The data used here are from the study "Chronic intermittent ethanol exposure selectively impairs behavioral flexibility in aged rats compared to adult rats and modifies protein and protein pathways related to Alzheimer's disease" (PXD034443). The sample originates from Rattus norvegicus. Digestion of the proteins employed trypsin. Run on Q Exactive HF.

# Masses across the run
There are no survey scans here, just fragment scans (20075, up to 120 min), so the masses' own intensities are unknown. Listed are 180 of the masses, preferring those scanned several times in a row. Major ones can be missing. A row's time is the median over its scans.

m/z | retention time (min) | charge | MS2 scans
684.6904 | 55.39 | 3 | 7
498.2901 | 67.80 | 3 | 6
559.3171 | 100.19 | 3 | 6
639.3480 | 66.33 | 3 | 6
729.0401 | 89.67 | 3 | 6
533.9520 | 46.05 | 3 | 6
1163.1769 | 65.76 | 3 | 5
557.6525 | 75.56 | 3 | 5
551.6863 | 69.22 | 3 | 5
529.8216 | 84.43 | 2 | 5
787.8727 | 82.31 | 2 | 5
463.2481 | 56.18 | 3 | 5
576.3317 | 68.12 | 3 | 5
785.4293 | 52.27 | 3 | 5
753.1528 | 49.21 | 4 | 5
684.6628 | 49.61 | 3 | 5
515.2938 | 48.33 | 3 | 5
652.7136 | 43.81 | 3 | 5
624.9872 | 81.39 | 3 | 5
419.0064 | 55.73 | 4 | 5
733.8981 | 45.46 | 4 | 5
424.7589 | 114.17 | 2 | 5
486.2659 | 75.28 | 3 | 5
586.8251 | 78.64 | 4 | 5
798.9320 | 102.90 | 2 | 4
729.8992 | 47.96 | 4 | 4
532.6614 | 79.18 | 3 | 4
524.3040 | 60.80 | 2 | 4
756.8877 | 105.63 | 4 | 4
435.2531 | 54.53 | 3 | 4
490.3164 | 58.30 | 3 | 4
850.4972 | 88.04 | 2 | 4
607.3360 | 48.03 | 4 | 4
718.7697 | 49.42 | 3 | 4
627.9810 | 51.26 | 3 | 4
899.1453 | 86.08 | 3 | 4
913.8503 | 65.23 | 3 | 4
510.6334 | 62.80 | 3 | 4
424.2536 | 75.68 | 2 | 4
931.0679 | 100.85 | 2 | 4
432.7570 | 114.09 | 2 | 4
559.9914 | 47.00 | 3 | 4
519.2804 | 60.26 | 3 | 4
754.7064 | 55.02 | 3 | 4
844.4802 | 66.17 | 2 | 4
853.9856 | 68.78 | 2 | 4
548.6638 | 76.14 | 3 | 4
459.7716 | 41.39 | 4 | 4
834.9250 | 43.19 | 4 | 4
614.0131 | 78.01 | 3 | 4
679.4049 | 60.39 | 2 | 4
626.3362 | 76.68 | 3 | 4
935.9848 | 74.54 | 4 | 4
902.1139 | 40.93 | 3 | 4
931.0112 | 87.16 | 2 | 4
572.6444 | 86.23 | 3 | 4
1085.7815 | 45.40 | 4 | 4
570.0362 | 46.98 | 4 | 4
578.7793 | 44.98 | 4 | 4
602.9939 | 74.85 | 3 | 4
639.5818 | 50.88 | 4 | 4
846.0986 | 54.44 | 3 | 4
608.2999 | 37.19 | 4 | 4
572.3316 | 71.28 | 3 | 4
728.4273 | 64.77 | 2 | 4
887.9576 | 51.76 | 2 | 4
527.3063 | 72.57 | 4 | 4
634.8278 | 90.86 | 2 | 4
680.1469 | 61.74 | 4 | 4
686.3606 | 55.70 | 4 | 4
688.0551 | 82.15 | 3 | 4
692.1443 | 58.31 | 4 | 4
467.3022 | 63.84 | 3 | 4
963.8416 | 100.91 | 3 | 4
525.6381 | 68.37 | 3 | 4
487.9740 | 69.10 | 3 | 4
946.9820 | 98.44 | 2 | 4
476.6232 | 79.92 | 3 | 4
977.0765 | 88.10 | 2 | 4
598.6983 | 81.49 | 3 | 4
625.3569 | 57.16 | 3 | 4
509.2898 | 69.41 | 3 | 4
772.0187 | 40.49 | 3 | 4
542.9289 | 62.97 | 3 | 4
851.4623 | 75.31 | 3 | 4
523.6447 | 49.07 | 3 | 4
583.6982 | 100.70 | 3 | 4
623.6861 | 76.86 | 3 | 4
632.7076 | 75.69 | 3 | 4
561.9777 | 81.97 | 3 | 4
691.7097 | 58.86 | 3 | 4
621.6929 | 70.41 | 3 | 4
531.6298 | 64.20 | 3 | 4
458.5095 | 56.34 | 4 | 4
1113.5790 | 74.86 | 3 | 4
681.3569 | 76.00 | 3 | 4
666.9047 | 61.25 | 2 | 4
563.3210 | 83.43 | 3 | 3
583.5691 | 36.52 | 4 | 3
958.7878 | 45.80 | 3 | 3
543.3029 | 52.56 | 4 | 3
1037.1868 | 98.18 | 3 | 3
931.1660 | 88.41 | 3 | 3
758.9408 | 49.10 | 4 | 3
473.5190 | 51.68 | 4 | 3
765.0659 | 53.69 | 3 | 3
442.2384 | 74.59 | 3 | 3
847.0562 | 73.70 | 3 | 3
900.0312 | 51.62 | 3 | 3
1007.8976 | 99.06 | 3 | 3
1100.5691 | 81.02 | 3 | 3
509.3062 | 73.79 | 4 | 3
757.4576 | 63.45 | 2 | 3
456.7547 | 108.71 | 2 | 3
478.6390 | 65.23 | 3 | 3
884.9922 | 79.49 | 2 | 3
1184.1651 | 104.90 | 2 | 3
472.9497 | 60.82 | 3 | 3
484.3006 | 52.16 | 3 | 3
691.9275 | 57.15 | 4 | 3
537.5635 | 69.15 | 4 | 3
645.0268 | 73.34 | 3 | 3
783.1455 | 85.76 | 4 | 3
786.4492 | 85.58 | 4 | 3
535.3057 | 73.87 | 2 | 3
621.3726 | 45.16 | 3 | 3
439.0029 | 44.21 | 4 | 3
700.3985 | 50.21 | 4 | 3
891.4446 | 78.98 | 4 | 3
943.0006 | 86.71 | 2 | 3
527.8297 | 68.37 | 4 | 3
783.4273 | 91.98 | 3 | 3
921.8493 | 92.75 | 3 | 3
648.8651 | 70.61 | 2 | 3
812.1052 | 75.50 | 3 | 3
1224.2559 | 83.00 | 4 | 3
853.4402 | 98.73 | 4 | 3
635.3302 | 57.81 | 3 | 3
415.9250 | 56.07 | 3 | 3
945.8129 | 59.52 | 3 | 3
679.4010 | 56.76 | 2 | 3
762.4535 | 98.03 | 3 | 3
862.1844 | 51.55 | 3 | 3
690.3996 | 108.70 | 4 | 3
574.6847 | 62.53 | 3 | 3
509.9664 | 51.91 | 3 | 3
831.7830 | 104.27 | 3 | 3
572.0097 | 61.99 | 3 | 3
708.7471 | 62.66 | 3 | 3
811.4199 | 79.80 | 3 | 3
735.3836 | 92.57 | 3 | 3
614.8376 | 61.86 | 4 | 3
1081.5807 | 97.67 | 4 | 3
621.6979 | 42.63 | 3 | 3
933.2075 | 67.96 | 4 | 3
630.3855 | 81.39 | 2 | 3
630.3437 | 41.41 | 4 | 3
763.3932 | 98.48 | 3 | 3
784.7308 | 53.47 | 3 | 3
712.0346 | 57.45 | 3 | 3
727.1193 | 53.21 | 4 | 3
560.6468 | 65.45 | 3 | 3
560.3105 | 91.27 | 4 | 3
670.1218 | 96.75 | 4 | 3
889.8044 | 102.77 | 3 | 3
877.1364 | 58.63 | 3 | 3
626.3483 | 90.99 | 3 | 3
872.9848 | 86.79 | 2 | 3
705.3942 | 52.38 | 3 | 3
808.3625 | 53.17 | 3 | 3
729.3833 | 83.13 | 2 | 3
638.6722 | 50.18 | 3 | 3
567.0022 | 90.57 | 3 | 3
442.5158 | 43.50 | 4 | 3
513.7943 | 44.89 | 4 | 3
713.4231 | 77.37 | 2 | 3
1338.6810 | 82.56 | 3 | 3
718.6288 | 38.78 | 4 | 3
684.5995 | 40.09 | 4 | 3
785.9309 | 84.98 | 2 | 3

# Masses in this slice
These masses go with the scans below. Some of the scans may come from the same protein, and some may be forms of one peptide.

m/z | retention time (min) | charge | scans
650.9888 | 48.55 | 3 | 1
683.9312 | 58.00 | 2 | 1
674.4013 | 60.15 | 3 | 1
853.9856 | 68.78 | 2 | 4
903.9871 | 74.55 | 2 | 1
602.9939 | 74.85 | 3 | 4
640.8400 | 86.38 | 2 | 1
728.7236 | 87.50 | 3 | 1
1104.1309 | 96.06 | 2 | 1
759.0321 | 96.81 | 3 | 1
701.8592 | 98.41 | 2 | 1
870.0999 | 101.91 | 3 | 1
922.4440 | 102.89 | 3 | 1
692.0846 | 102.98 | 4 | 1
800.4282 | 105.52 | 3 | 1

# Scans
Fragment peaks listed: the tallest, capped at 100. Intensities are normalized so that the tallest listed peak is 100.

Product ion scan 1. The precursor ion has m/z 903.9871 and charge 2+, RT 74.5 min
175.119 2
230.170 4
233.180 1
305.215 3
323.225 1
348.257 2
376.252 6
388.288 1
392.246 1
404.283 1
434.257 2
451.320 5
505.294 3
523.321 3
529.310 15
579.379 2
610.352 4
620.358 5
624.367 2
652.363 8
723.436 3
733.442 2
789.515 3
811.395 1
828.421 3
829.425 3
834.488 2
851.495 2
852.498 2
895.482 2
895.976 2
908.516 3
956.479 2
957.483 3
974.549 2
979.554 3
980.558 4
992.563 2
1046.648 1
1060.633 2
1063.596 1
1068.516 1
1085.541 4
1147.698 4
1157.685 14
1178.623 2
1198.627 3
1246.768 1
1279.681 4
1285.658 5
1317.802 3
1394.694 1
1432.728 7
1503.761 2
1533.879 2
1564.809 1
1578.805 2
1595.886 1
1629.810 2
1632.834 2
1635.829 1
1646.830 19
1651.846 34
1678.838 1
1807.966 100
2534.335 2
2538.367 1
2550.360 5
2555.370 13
Annotated peaks:
y5: 529.310
b1: 376.252
b3: 610.352
b4: 723.436
tag ion: 305.215
b2: 523.321
b6: 908.516
y8: 828.421
b7: 979.554
precursor-17^2 M+1: 895.976
y1: 175.119
y10: 956.479
precursor-17^2: 895.482
b5: 851.495
a1: 348.257
y8-17: 811.395
Interpretation: [+304.2071]-AFSIQGAPSDSGPLR
Confidence in the match: 90%
Source protein: Amphiphysin (Amph, O08838)

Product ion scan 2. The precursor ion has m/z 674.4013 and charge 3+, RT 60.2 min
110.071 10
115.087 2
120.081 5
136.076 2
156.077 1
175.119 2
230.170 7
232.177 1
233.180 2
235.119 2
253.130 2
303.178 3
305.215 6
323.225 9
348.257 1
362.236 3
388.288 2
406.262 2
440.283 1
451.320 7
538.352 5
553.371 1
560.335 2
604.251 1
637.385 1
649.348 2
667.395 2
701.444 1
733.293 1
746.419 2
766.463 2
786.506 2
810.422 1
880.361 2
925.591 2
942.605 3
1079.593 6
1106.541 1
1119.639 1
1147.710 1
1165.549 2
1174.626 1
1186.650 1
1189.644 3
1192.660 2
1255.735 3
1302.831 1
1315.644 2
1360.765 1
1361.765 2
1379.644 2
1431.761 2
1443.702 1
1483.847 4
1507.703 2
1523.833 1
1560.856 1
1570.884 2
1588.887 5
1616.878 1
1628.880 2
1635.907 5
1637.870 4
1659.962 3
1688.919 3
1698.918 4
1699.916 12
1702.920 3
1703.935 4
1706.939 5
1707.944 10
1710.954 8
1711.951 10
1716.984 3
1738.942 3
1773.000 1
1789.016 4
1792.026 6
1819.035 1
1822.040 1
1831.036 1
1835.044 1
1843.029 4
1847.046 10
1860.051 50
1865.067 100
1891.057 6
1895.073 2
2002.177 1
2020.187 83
Annotated peaks:
y1: 451.320
y7: 1079.593
tag ion: 305.215
y2: 538.352
b11: 1483.847
b6: 942.605
b1: 362.236
b9: 1255.735
y12: 1659.962
y4: 766.463
b3: 560.335
b5: 786.506
y3: 667.395
b12: 1570.884
Interpretation: [+304.2071]-GPTLLRPSEVESK[+304.2071]
Confidence in the match: 90%
Source protein: Active breakpoint cluster region-related protein (Abr, A0A0G2JTR4)

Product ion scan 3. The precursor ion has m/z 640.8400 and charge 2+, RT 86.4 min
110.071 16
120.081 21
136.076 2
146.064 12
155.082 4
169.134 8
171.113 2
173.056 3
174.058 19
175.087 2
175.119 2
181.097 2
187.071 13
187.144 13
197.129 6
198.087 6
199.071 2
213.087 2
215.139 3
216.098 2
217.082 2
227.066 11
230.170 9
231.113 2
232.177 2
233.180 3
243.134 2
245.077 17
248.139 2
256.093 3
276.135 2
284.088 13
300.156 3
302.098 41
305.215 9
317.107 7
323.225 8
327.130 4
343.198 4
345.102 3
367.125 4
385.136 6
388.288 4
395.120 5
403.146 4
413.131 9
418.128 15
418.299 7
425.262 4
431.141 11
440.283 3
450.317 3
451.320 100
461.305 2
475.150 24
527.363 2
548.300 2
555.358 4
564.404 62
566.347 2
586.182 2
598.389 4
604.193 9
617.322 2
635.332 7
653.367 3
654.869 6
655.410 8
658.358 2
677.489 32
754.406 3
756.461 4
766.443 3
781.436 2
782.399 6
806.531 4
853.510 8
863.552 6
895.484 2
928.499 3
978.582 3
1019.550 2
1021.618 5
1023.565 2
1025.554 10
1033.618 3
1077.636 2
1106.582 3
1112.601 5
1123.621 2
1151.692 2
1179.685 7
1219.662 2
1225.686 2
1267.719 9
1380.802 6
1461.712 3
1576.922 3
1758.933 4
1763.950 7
Annotated peaks:
y1: 451.320
y2: 564.404
internal EDG: 302.098
y3: 677.489
b4: 475.150
b1: 174.058
b3: 418.128
internal EDG-18: 284.088
a1: 146.064
internal EDGE: 431.141
tag ion: 305.215
b5: 604.193
y5: 863.552
y4: 806.531
internal GEL: 300.156
y6: 978.582
b5-18: 586.182
Interpretation: [+42.0106]-MEDGELIK[+304.2071]
Confidence in the match: 99%
Source protein: Translation initiation factor eIF2B subunit alpha (Eif2b1, Q64270)

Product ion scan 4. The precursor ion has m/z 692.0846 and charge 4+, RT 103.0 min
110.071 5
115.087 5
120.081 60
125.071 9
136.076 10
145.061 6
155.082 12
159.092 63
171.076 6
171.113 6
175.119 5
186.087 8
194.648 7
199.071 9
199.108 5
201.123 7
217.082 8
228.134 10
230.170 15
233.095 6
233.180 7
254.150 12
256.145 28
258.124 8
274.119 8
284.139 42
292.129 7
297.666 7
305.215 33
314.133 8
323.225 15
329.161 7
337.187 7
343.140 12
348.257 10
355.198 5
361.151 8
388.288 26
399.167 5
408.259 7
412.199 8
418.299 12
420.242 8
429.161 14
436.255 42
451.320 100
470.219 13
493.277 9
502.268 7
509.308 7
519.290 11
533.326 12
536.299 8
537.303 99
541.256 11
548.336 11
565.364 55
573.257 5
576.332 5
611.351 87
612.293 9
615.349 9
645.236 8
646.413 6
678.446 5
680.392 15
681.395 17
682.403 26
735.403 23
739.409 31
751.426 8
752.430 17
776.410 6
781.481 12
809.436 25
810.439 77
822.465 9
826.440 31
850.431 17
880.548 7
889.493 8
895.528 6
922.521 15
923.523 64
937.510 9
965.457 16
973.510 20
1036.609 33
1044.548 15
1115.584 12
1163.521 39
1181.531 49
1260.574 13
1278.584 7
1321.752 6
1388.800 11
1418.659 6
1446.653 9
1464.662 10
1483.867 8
Annotated peaks:
y1: 451.320
b2: 537.303
y2: 611.351
W immonium: 159.092
F immonium: 120.081
b8: 1181.531
b1: 436.255
internal PW: 284.139
b8-18: 1163.521
tag ion: 305.215
y5: 826.440
y4: 739.409
internal PW-28: 256.145
b4: 735.403
y6: 973.510
b5: 850.431
b6: 965.457
y7: 1044.548
internal PTDD: 429.161
internal PWW: 470.219
b9-18: 1260.574
y8: 1115.584
b2-18: 519.290
internal PWWA: 541.256
b10: 1464.662
internal PWWAA: 612.293
b10-18: 1446.653
internal TD-18: 199.071
internal PTD: 314.133
internal TD: 217.082
internal FSG-18: 274.119
internal WA: 258.124
internal PTDDTD: 645.236
a2: 509.308
internal FSG: 292.129
y2-17^2: 297.666
internal WAA: 329.161
b9: 1278.584
a1: 408.259
internal SG: 145.061
internal TP-28: 171.113
internal TP: 199.108
internal DPW: 399.167
Interpretation: [+304.2071]-MTPTDDTDPWWAAFSGAC[+57.0215]K[+304.2071]
Confidence in the match: 99%
Source protein: Aminoacylase-1A (Acy1a, Q6AYS7) (or a close relative)

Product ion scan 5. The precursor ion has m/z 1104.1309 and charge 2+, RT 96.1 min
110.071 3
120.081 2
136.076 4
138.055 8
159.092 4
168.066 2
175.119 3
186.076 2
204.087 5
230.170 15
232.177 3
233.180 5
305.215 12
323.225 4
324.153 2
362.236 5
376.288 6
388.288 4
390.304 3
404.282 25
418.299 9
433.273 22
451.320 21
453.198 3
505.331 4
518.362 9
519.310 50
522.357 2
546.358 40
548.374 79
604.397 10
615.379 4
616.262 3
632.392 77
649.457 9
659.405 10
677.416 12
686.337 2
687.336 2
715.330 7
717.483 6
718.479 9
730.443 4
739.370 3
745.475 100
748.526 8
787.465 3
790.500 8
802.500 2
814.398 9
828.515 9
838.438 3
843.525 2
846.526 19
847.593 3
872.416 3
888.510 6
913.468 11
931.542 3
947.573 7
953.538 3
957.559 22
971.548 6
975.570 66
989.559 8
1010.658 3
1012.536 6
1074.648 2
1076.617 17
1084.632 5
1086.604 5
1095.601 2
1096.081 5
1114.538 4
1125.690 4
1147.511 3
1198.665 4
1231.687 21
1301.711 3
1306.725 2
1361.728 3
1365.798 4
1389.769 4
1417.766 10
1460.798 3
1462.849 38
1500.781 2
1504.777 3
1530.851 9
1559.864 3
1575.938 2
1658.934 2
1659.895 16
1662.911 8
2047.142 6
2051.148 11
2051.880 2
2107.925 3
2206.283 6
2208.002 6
Annotated peaks:
y2: 548.374
b3: 546.358
b2: 433.273
y1: 451.320
b10: 1231.687
b13: 1659.895
tag ion: 305.215
y3: 677.416
b11: 1417.766
y3-18: 659.405
a3: 518.362
b12: 1530.851
y4: 790.500
b8: 989.559
b8-18: 971.548
b7: 888.510
b1: 362.236
b9-18: 1084.632
b5: 730.443
W immonium: 159.092
a11: 1389.769
b6: 787.465
y10-17: 1460.798
Interpretation: [+304.2071]-GALPSGTTIEWLEPK[+304.2071]
Confidence in the match: 99%
Source protein: Oxysterol-binding protein (Osbpl11, A6IRL8)

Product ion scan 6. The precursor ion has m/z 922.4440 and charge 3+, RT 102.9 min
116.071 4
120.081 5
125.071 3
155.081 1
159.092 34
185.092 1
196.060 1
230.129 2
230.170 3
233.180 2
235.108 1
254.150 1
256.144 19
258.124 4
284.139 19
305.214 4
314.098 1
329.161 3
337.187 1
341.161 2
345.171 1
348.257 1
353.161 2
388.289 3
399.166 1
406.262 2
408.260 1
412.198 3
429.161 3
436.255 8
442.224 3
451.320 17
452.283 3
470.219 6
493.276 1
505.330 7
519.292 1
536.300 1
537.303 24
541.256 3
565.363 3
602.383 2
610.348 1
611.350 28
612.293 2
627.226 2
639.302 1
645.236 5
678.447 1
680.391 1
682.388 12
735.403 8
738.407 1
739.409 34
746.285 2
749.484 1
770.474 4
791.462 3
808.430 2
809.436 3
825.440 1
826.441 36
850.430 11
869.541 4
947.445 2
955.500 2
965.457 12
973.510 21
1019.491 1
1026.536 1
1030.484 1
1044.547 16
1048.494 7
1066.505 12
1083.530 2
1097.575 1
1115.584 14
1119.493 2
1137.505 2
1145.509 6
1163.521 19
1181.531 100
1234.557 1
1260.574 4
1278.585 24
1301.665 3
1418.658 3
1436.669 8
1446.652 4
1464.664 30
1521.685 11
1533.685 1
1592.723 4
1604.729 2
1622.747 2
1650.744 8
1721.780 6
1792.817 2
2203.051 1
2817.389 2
The same neutral mass as scan 4, in a different charge state and at about the same time. The peaks in common include scan 4's b10, y1, y2, y4, y5, y6, y7 and y8.
Annotated peaks:
b8: 1181.531
y5: 826.441
W immonium: 159.092
y4: 739.409
b10: 1464.664
y2: 611.350
b9: 1278.585
b2: 537.303
y6: 973.510
internal PW-28: 256.144
internal PW: 284.139
b8-18: 1163.521
y1: 451.320
y7: 1044.547
y8: 1115.584
y3: 682.388
b6: 965.457
b7: 1066.505
b5: 850.430
b1: 436.255
a10: 1436.669
b4: 735.403
b11: 1650.744
b7-18: 1048.494
internal PWW: 470.219
b12: 1721.780
F immonium: 120.081
internal PTDDTD: 645.236
b10-18: 1446.652
internal WA: 258.124
b9-18: 1260.574
tag ion: 305.214
y9: 1301.665
internal PWWA: 541.256
internal WAA: 329.161
internal PTDD: 429.161
b6-18: 947.445
a11: 1622.747
y6-18: 955.500
y5-18: 808.430
internal WA-28: 230.129
b13: 1792.817
internal PWWAA: 612.293
internal DPW: 399.166
y8-18: 1097.575
y7-18: 1026.536
b2-18: 519.292
a1: 408.260
internal FS: 235.108
Interpretation: [+304.2071]-MTPTDDTDPWWAAFSGAC[+57.0215]K[+304.2071]
Confidence in the match: 99%
Source protein: Aminoacylase-1A (Acy1a, Q6AYS7) (or a close relative)

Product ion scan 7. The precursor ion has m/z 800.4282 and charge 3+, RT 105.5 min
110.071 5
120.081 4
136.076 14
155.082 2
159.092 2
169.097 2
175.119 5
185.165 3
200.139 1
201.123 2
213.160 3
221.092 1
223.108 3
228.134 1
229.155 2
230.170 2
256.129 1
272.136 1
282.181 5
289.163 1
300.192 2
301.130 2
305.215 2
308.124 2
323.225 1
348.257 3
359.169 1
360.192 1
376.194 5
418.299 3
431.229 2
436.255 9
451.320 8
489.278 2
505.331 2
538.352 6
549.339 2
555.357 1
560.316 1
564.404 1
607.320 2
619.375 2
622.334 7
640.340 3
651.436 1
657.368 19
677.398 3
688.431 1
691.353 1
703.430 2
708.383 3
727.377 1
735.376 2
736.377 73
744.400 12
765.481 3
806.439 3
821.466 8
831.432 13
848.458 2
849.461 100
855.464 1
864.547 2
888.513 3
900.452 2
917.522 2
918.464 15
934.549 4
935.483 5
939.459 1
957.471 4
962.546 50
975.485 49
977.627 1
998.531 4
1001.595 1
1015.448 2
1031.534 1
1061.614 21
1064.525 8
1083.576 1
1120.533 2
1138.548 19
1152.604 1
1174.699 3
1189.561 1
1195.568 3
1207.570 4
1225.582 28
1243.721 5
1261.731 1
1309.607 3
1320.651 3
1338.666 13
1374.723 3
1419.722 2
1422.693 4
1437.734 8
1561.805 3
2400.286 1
Annotated peaks:
b4: 849.461
b3: 736.377
b5: 962.546
y10: 975.485
y12: 1225.582
b6: 1061.614
y11: 1138.548
y6: 657.368
y9: 918.464
Y immonium: 136.076
y13: 1338.666
y8: 831.432
y7: 744.400
b1: 436.255
a4: 821.466
y14: 1437.734
b2: 622.334
y1: 175.119
y3: 376.194
internal PAL: 282.181
b8-18: 1243.721
y10-18: 957.471
y12-18: 1207.570
a5: 934.549
y6-17: 640.340
b7: 1174.699
internal IV-28: 185.165
internal IV: 213.160
a3: 708.383
y13-18: 1320.651
W immonium: 159.092
y11-18: 1120.533
y4: 489.278
internal WN: 301.130
internal PA: 169.097
internal LS: 201.123
tag ion: 305.215
internal VLS: 300.192
internal SYG: 308.124
y14-18: 1419.722
y9-18: 900.452
internal NL: 228.134
y2: 289.163
y3-17: 359.169
internal SPA: 256.129
y2-17: 272.136
b8: 1261.731
y5: 560.316
internal NL-28: 200.139
y7-17: 727.377
internal YG: 221.092
Interpretation: [+304.2071]-MWNLIVLSYGSSSPALSNR
Confidence in the match: 99%
Source protein: Gamma-aminobutyric acid type B receptor subunit 1 (Gabbr1, Q9Z0U4)

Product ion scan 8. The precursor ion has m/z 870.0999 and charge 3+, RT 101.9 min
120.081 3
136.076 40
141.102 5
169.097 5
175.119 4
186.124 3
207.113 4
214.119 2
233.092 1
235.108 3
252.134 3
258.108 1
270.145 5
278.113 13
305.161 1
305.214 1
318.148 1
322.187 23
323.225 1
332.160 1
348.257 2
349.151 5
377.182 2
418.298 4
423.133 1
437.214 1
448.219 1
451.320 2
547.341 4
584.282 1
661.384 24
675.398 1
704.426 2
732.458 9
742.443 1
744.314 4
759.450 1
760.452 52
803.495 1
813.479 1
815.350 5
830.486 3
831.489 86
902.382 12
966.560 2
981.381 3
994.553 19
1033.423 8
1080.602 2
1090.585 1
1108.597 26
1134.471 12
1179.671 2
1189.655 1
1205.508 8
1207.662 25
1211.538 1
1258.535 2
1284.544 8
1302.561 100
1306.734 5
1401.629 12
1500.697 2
Annotated peaks:
y11: 1302.561
b6: 831.489
b5: 760.452
Y immonium: 136.076
b8: 1108.597
b9: 1207.662
b4: 661.384
y2: 322.187
b7: 994.553
internal YN: 278.113
y7: 902.382
y12: 1401.629
y9: 1134.471
a5: 732.458
y8: 1033.423
y11-18: 1284.544
y10: 1205.508
internal PA: 169.097
y6: 815.350
internal AYN: 349.151
b10: 1306.734
internal PA-28: 141.102
internal PAT: 270.145
b1: 418.298
b2: 547.341
internal AY-28: 207.113
y5: 744.314
y1: 175.119
internal NV-28: 186.124
internal AY: 235.108
F immonium: 120.081
internal PAT-18: 252.134
internal NV: 214.119
a8: 1080.602
a7: 966.560
y13: 1500.697
internal YNV: 377.182
a9: 1179.671
b5-18: 742.443
y4: 584.282
tag ion: 305.214
a6: 803.495
b8-18: 1090.585
b6-18: 813.479
y3: 437.214
b9-18: 1189.655
internal VAYN: 448.219
y2-17: 305.161
internal C[+57.0215]FD: 423.133
Interpretation: [+304.2071]-LEGGVAYNVVPATMSAC[+57.0215]FDFR
Confidence in the match: 99%
Source protein: Aminoacylase-1A (Acy1a, Q6AYS7) (or a close relative)

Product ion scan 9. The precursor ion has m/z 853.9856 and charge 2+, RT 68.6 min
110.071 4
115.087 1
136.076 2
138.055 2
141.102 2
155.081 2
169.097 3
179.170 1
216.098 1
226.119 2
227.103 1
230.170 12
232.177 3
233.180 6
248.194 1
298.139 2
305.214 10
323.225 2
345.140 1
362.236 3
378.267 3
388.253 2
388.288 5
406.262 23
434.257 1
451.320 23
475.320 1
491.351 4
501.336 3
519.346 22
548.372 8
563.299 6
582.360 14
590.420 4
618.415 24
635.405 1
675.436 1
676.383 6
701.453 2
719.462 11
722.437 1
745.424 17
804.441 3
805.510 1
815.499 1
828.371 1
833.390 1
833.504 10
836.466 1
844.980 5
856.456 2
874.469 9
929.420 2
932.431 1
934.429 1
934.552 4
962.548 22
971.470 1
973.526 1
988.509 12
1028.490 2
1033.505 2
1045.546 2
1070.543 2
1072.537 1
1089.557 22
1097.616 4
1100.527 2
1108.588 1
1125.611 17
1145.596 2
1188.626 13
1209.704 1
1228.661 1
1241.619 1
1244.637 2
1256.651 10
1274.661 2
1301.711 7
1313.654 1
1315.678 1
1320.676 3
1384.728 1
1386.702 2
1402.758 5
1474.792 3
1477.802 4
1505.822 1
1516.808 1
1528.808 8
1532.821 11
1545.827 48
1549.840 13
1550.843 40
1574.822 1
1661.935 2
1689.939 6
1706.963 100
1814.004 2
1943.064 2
Annotated peaks:
precursor: 1706.963
b3: 618.415
y1: 451.320
b1: 406.262
b6: 962.548
y6: 1089.557
b2: 519.346
b7: 1125.611
y3: 745.424
y2: 582.360
y7: 1188.626
y5: 988.509
b4: 719.462
tag ion: 305.214
b5: 833.504
b8: 1256.651
y4: 874.469
y8: 1301.711
precursor-18^2: 844.980
a7: 1097.616
a2: 491.351
a6: 934.552
a3: 590.420
b2-18: 501.336
a1: 378.267
y4-18: 856.456
b4-18: 701.453
Y immonium: 136.076
b5-18: 815.499
y6-17: 1072.537
a5: 805.510
b7-17: 1108.588
a8: 1228.661
internal TNE: 345.140
internal TN: 216.098
Interpretation: [+304.2071]-TIVTNEYMK[+304.2071]
Confidence in the match: 99%
Source protein: Phosphatidylinositol transfer protein beta isoform (Pitpnb, P53812)

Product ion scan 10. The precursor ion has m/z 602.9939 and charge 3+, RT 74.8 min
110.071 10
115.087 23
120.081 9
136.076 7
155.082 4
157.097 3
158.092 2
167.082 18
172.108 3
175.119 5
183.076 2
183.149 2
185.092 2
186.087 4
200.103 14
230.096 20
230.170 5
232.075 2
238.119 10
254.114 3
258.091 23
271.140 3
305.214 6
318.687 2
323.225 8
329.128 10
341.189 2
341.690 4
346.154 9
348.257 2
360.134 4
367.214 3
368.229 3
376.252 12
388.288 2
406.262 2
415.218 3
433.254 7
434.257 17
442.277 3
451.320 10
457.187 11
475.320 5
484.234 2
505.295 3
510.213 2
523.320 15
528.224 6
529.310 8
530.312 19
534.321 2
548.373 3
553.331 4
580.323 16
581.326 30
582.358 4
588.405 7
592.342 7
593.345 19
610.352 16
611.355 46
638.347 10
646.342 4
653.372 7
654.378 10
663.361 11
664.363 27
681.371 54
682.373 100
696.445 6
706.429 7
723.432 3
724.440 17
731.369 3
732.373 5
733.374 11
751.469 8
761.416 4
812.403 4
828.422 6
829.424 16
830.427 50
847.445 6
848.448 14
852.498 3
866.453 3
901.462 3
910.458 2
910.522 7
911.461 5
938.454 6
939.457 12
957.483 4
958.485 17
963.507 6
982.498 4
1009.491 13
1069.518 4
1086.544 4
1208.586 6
Same neutral mass as scan 1, at another charge and at about the same time. Shared peaks include that scan's b1, b2, b3, b4, y1, y5 and y8.
Annotated peaks:
b3: 610.352
b2: 523.320
b1: 376.252
y10-17: 939.457
F immonium: 120.081
y5: 529.310
b3-18: 592.342
tag ion: 305.214
y8: 828.422
y1: 175.119
a3: 582.358
b4: 723.432
y3-17: 368.229
y4: 442.277
y7: 731.369
a1: 348.257
y1-17: 158.092
Interpretation: [+304.2071]-AFSIQGAPSDSGPLR
Confidence in the match: 90%
Source protein: Amphiphysin (Amph, O08838)

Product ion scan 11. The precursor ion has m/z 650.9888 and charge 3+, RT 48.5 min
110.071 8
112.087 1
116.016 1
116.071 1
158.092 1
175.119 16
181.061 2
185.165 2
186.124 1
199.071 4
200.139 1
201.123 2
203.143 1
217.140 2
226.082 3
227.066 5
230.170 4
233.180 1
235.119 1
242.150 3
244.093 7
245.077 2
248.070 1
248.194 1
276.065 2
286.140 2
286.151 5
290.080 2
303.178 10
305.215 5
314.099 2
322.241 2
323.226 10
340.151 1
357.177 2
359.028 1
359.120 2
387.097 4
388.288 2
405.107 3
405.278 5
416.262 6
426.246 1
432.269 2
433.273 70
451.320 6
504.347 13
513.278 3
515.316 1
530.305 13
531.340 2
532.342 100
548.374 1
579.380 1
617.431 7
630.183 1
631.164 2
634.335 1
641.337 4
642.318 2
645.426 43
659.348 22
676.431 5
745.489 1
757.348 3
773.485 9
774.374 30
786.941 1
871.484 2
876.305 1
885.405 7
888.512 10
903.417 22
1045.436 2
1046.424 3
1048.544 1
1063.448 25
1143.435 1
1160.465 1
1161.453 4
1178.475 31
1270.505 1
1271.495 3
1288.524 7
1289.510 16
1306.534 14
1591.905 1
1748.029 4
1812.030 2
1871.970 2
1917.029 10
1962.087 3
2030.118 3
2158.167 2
Annotated peaks:
b2: 532.342
b1: 433.273
b3: 645.426
y9: 1178.475
y6: 774.374
y8: 1063.448
y5: 659.348
y7: 903.417
y1: 175.119
y10-17: 1289.510
y10: 1306.534
a2: 504.347
y4: 530.305
y2: 303.178
b5: 888.512
b4: 773.485
a3: 617.431
internal QD: 244.093
y7-18: 885.405
y10-18: 1288.524
y3: 416.262
tag ion: 305.215
y2-17: 286.151
a1: 405.278
internal ED-18: 227.066
y5-18: 641.337
y9-17: 1161.453
internal DC[+57.0215]E-18: 387.097
internal IQ: 242.150
internal DC[+57.0215]E: 405.107
y6-17: 757.348
y8-17: 1046.424
y4-17: 513.278
internal DC[+57.0215]: 276.065
internal IQD: 357.177
internal ED: 245.077
internal C[+57.0215]E: 290.080
y5-17: 642.318
internal DEN: 359.120
b5-17: 871.484
y8-18: 1045.436
y9-18: 1160.465
a4: 745.489
b2-17: 515.316
b6: 1048.544
y1-17: 158.092
R-17 immonium: 112.087
internal DC[+57.0215]-28: 248.070
Interpretation: [+304.2071]-QVIQDC[+57.0215]EDENIQR
Confidence in the match: 99%
Source protein: Integrin alpha-1 (Itga1, P18614)

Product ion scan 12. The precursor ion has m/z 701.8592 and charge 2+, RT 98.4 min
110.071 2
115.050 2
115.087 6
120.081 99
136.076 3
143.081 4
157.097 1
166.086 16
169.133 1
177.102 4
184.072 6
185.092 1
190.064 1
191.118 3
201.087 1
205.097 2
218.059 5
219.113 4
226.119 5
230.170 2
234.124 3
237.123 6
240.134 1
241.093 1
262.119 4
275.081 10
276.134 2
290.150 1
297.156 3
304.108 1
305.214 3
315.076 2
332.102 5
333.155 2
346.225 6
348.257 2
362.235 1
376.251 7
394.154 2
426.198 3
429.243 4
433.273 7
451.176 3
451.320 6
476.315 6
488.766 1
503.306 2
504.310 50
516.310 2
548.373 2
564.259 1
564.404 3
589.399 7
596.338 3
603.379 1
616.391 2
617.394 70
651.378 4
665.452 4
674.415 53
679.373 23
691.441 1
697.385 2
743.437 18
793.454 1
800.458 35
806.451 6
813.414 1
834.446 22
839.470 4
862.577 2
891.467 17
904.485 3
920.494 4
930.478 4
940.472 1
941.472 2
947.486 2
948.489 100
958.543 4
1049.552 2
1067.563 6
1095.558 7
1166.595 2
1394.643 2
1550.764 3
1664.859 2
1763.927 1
Annotated peaks:
b8: 948.489
F immonium: 120.081
b4: 617.394
b5: 674.415
b3: 504.310
b6: 834.446
b7: 891.467
y1: 166.086
internal GC[+57.0215]G: 275.081
b2: 433.273
b1: 376.251
a4: 589.399
b9: 1095.558
y2: 237.123
a6: 806.451
a9: 1067.563
internal AA-28: 115.087
a3: 476.315
internal GC[+57.0215]GG: 332.102
internal GC[+57.0215]: 218.059
b8-18: 930.478
a8: 920.494
y2-18: 219.113
internal GF-28: 177.102
internal AA: 143.081
internal GGF: 262.119
tag ion: 305.214
internal GF: 205.097
internal GFA: 276.134
a1: 348.257
b10: 1166.595
internal GG: 115.050
internal GGFA: 333.155
internal GC[+57.0215]-28: 190.064
y3-18: 290.150
Interpretation: [+304.2071]-AGAIGC[+57.0215]GGFAAF
Confidence in the match: 99%
Source protein: Mitochondrial import inner membrane translocase subunit Tim22 (Timm22, Q9JKW1)

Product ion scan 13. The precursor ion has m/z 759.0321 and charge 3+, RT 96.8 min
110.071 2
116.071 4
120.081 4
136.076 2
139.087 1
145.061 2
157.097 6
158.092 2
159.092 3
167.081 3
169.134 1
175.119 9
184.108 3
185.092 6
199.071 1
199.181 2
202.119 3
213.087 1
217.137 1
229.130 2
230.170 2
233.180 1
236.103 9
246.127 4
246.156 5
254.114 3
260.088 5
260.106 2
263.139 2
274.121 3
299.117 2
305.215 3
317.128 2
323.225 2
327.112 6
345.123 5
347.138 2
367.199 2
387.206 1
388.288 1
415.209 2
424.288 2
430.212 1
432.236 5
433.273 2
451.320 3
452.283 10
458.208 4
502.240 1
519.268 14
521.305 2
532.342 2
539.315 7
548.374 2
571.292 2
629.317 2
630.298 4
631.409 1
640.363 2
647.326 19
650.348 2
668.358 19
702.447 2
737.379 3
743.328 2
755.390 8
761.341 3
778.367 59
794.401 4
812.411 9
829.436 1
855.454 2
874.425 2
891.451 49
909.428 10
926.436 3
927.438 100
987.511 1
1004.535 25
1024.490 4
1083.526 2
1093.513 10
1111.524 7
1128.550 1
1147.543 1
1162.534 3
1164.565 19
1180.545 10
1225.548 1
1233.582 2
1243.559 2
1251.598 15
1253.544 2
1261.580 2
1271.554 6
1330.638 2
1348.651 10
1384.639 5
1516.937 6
Annotated peaks:
b6: 927.438
y6: 778.367
y7: 891.451
y8: 1004.535
y5: 647.326
b3: 668.358
y9: 1164.565
y10: 1251.598
y4: 519.268
b6-18: 909.428
b1: 452.283
y11: 1348.651
b8-18: 1093.513
y1: 175.119
b5: 812.411
b4: 755.390
b2: 539.315
b8: 1111.524
internal PSC[+57.0215]-18: 327.112
b9: 1271.554
internal PS: 185.092
internal PS-28: 157.097
y3: 432.236
b10: 1384.639
y2: 246.156
internal PSC[+57.0215]: 345.123
internal SGD: 260.088
b5-18: 794.401
b7: 1024.490
internal C[+57.0215]L-28: 246.127
internal PSC[+57.0215]L: 458.208
F immonium: 120.081
y5-17: 630.298
b4-18: 737.379
tag ion: 305.215
internal C[+57.0215]L: 274.121
internal PS-18: 167.081
y6-17: 761.341
W immonium: 159.092
a3: 640.363
internal MQ: 260.106
y2-17: 229.130
a9: 1243.559
y10-18: 1233.582
y7-17: 874.425
a1: 424.288
b2-18: 521.305
a8: 1083.526
y1-17: 158.092
b9-18: 1253.544
y11-18: 1330.638
internal PSC[+57.0215]LI: 571.292
y3-17: 415.209
internal SG: 145.061
b3-18: 650.348
internal MQS: 347.138
y5-18: 629.317
internal C[+57.0215]LI: 387.206
y4-17: 502.240
y9-17: 1147.543
y8-17: 987.511
internal DP: 213.087
Interpretation: [+304.2071]-FSESGDPSC[+57.0215]LIMQSWAR
Confidence in the match: 99%
Source protein: Spliceosome associated factor 3, U4/U6 recycling protein (Sart3, D3ZAS8)

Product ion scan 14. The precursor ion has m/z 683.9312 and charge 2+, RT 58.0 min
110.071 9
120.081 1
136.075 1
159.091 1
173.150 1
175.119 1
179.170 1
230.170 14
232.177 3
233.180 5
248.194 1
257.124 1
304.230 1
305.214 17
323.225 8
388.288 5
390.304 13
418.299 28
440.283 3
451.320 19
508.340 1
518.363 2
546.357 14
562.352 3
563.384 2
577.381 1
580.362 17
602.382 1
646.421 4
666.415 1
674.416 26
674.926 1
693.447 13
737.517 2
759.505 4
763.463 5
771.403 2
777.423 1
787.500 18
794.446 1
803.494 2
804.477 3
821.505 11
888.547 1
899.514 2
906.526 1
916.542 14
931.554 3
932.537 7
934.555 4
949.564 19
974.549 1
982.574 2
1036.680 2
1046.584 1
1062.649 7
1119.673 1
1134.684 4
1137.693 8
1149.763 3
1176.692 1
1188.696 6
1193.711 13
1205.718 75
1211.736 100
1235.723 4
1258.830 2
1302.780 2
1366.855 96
Annotated peaks:
precursor: 1366.855
b1: 418.299
y6: 949.564
y1: 451.320
b5: 787.500
y2: 580.362
tag ion: 305.214
b2: 546.357
b6: 916.542
a1: 390.304
y5: 821.505
y6-17: 932.537
a5: 759.505
y5-17: 804.477
y6-18: 931.554
y2-18: 562.352
y5-18: 803.494
b6-17: 899.514
a2: 518.363
precursor-18^2: 674.926
a6: 888.547
Interpretation: [+304.2071]-LQAAVEK[+304.2071]
Confidence in the match: 40%
Lower-ranked matches: [+304.2071]-LAGQLEK[+304.2071] (15%)

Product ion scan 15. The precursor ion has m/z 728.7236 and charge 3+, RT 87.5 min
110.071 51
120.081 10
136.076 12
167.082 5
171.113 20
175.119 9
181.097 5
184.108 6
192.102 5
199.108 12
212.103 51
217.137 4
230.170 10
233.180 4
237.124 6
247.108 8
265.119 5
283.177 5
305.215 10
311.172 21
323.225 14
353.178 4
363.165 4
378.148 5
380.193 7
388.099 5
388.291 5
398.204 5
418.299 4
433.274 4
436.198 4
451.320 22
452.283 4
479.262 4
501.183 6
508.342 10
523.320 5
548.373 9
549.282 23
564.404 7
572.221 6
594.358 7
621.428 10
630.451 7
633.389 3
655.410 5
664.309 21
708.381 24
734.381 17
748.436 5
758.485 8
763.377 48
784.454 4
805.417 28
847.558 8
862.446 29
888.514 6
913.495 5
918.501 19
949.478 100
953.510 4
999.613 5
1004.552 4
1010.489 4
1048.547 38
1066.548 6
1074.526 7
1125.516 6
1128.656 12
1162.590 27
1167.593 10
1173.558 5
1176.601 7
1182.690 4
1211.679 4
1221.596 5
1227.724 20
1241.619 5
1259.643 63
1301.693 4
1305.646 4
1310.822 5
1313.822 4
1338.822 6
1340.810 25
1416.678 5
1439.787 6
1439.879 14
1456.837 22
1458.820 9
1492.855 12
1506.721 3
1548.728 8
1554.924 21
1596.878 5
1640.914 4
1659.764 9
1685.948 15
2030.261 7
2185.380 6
Annotated peaks:
H immonium: 110.071
b4: 805.417
y6: 708.381
b5: 918.501
b3: 734.381
y10: 1167.593
tag ion: 305.215
y1: 175.119
y9: 1066.548
Interpretation: [+304.2071]-WNEALVTNMLPEHVAR
Confidence in the match: 90%
Source protein: Adenylate cyclase type 3 (Adcy3, P21932)

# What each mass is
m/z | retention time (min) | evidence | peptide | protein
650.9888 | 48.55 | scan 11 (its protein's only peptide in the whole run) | [+304.2071]-QVIQDC[+57.0215]EDENIQR | Itga1 (rests on one peptide)
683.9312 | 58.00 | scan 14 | [+304.2071]-LQAAVEK[+304.2071] (only a guess) | -
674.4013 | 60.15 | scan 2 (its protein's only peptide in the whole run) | [+304.2071]-GPTLLRPSEVESK[+304.2071] | Abr (rests on one peptide)
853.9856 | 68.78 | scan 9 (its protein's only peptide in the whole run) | [+304.2071]-TIVTNEYMK[+304.2071] | Pitpnb (rests on one peptide)
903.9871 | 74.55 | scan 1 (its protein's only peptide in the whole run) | [+304.2071]-AFSIQGAPSDSGPLR | Amph (rests on one peptide)
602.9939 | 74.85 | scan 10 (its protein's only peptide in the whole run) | [+304.2071]-AFSIQGAPSDSGPLR | Amph (rests on one peptide)
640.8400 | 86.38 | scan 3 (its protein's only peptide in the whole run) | [+42.0106]-MEDGELIK[+304.2071] | Eif2b1 (rests on one peptide)
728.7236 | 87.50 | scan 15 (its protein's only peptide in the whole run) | [+304.2071]-WNEALVTNMLPEHVAR | Adcy3 (rests on one peptide)
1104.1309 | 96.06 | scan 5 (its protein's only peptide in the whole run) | [+304.2071]-GALPSGTTIEWLEPK[+304.2071] | Osbpl11 (rests on one peptide)
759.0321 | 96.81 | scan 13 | [+304.2071]-FSESGDPSC[+57.0215]LIMQSWAR | Sart3
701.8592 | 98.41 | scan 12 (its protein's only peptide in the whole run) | [+304.2071]-AGAIGC[+57.0215]GGFAAF | Timm22 (rests on one peptide)
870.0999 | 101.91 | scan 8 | [+304.2071]-LEGGVAYNVVPATMSAC[+57.0215]FDFR | Acy1a (or a close relative)
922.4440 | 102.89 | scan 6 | [+304.2071]-MTPTDDTDPWWAAFSGAC[+57.0215]K[+304.2071] | Acy1a (or a close relative)
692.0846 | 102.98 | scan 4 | [+304.2071]-MTPTDDTDPWWAAFSGAC[+57.0215]K[+304.2071] | Acy1a (or a close relative)
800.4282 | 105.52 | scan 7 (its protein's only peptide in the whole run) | [+304.2071]-MWNLIVLSYGSSSPALSNR | Gabbr1 (rests on one peptide)

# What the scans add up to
- Scans 4, 6 and 8: 2 peptides of Aminoacylase-1A (Acy1a, Q6AYS7). These scans cover residues 256-276 and 314-332 of its 408 residues. Each could also come from a close relative.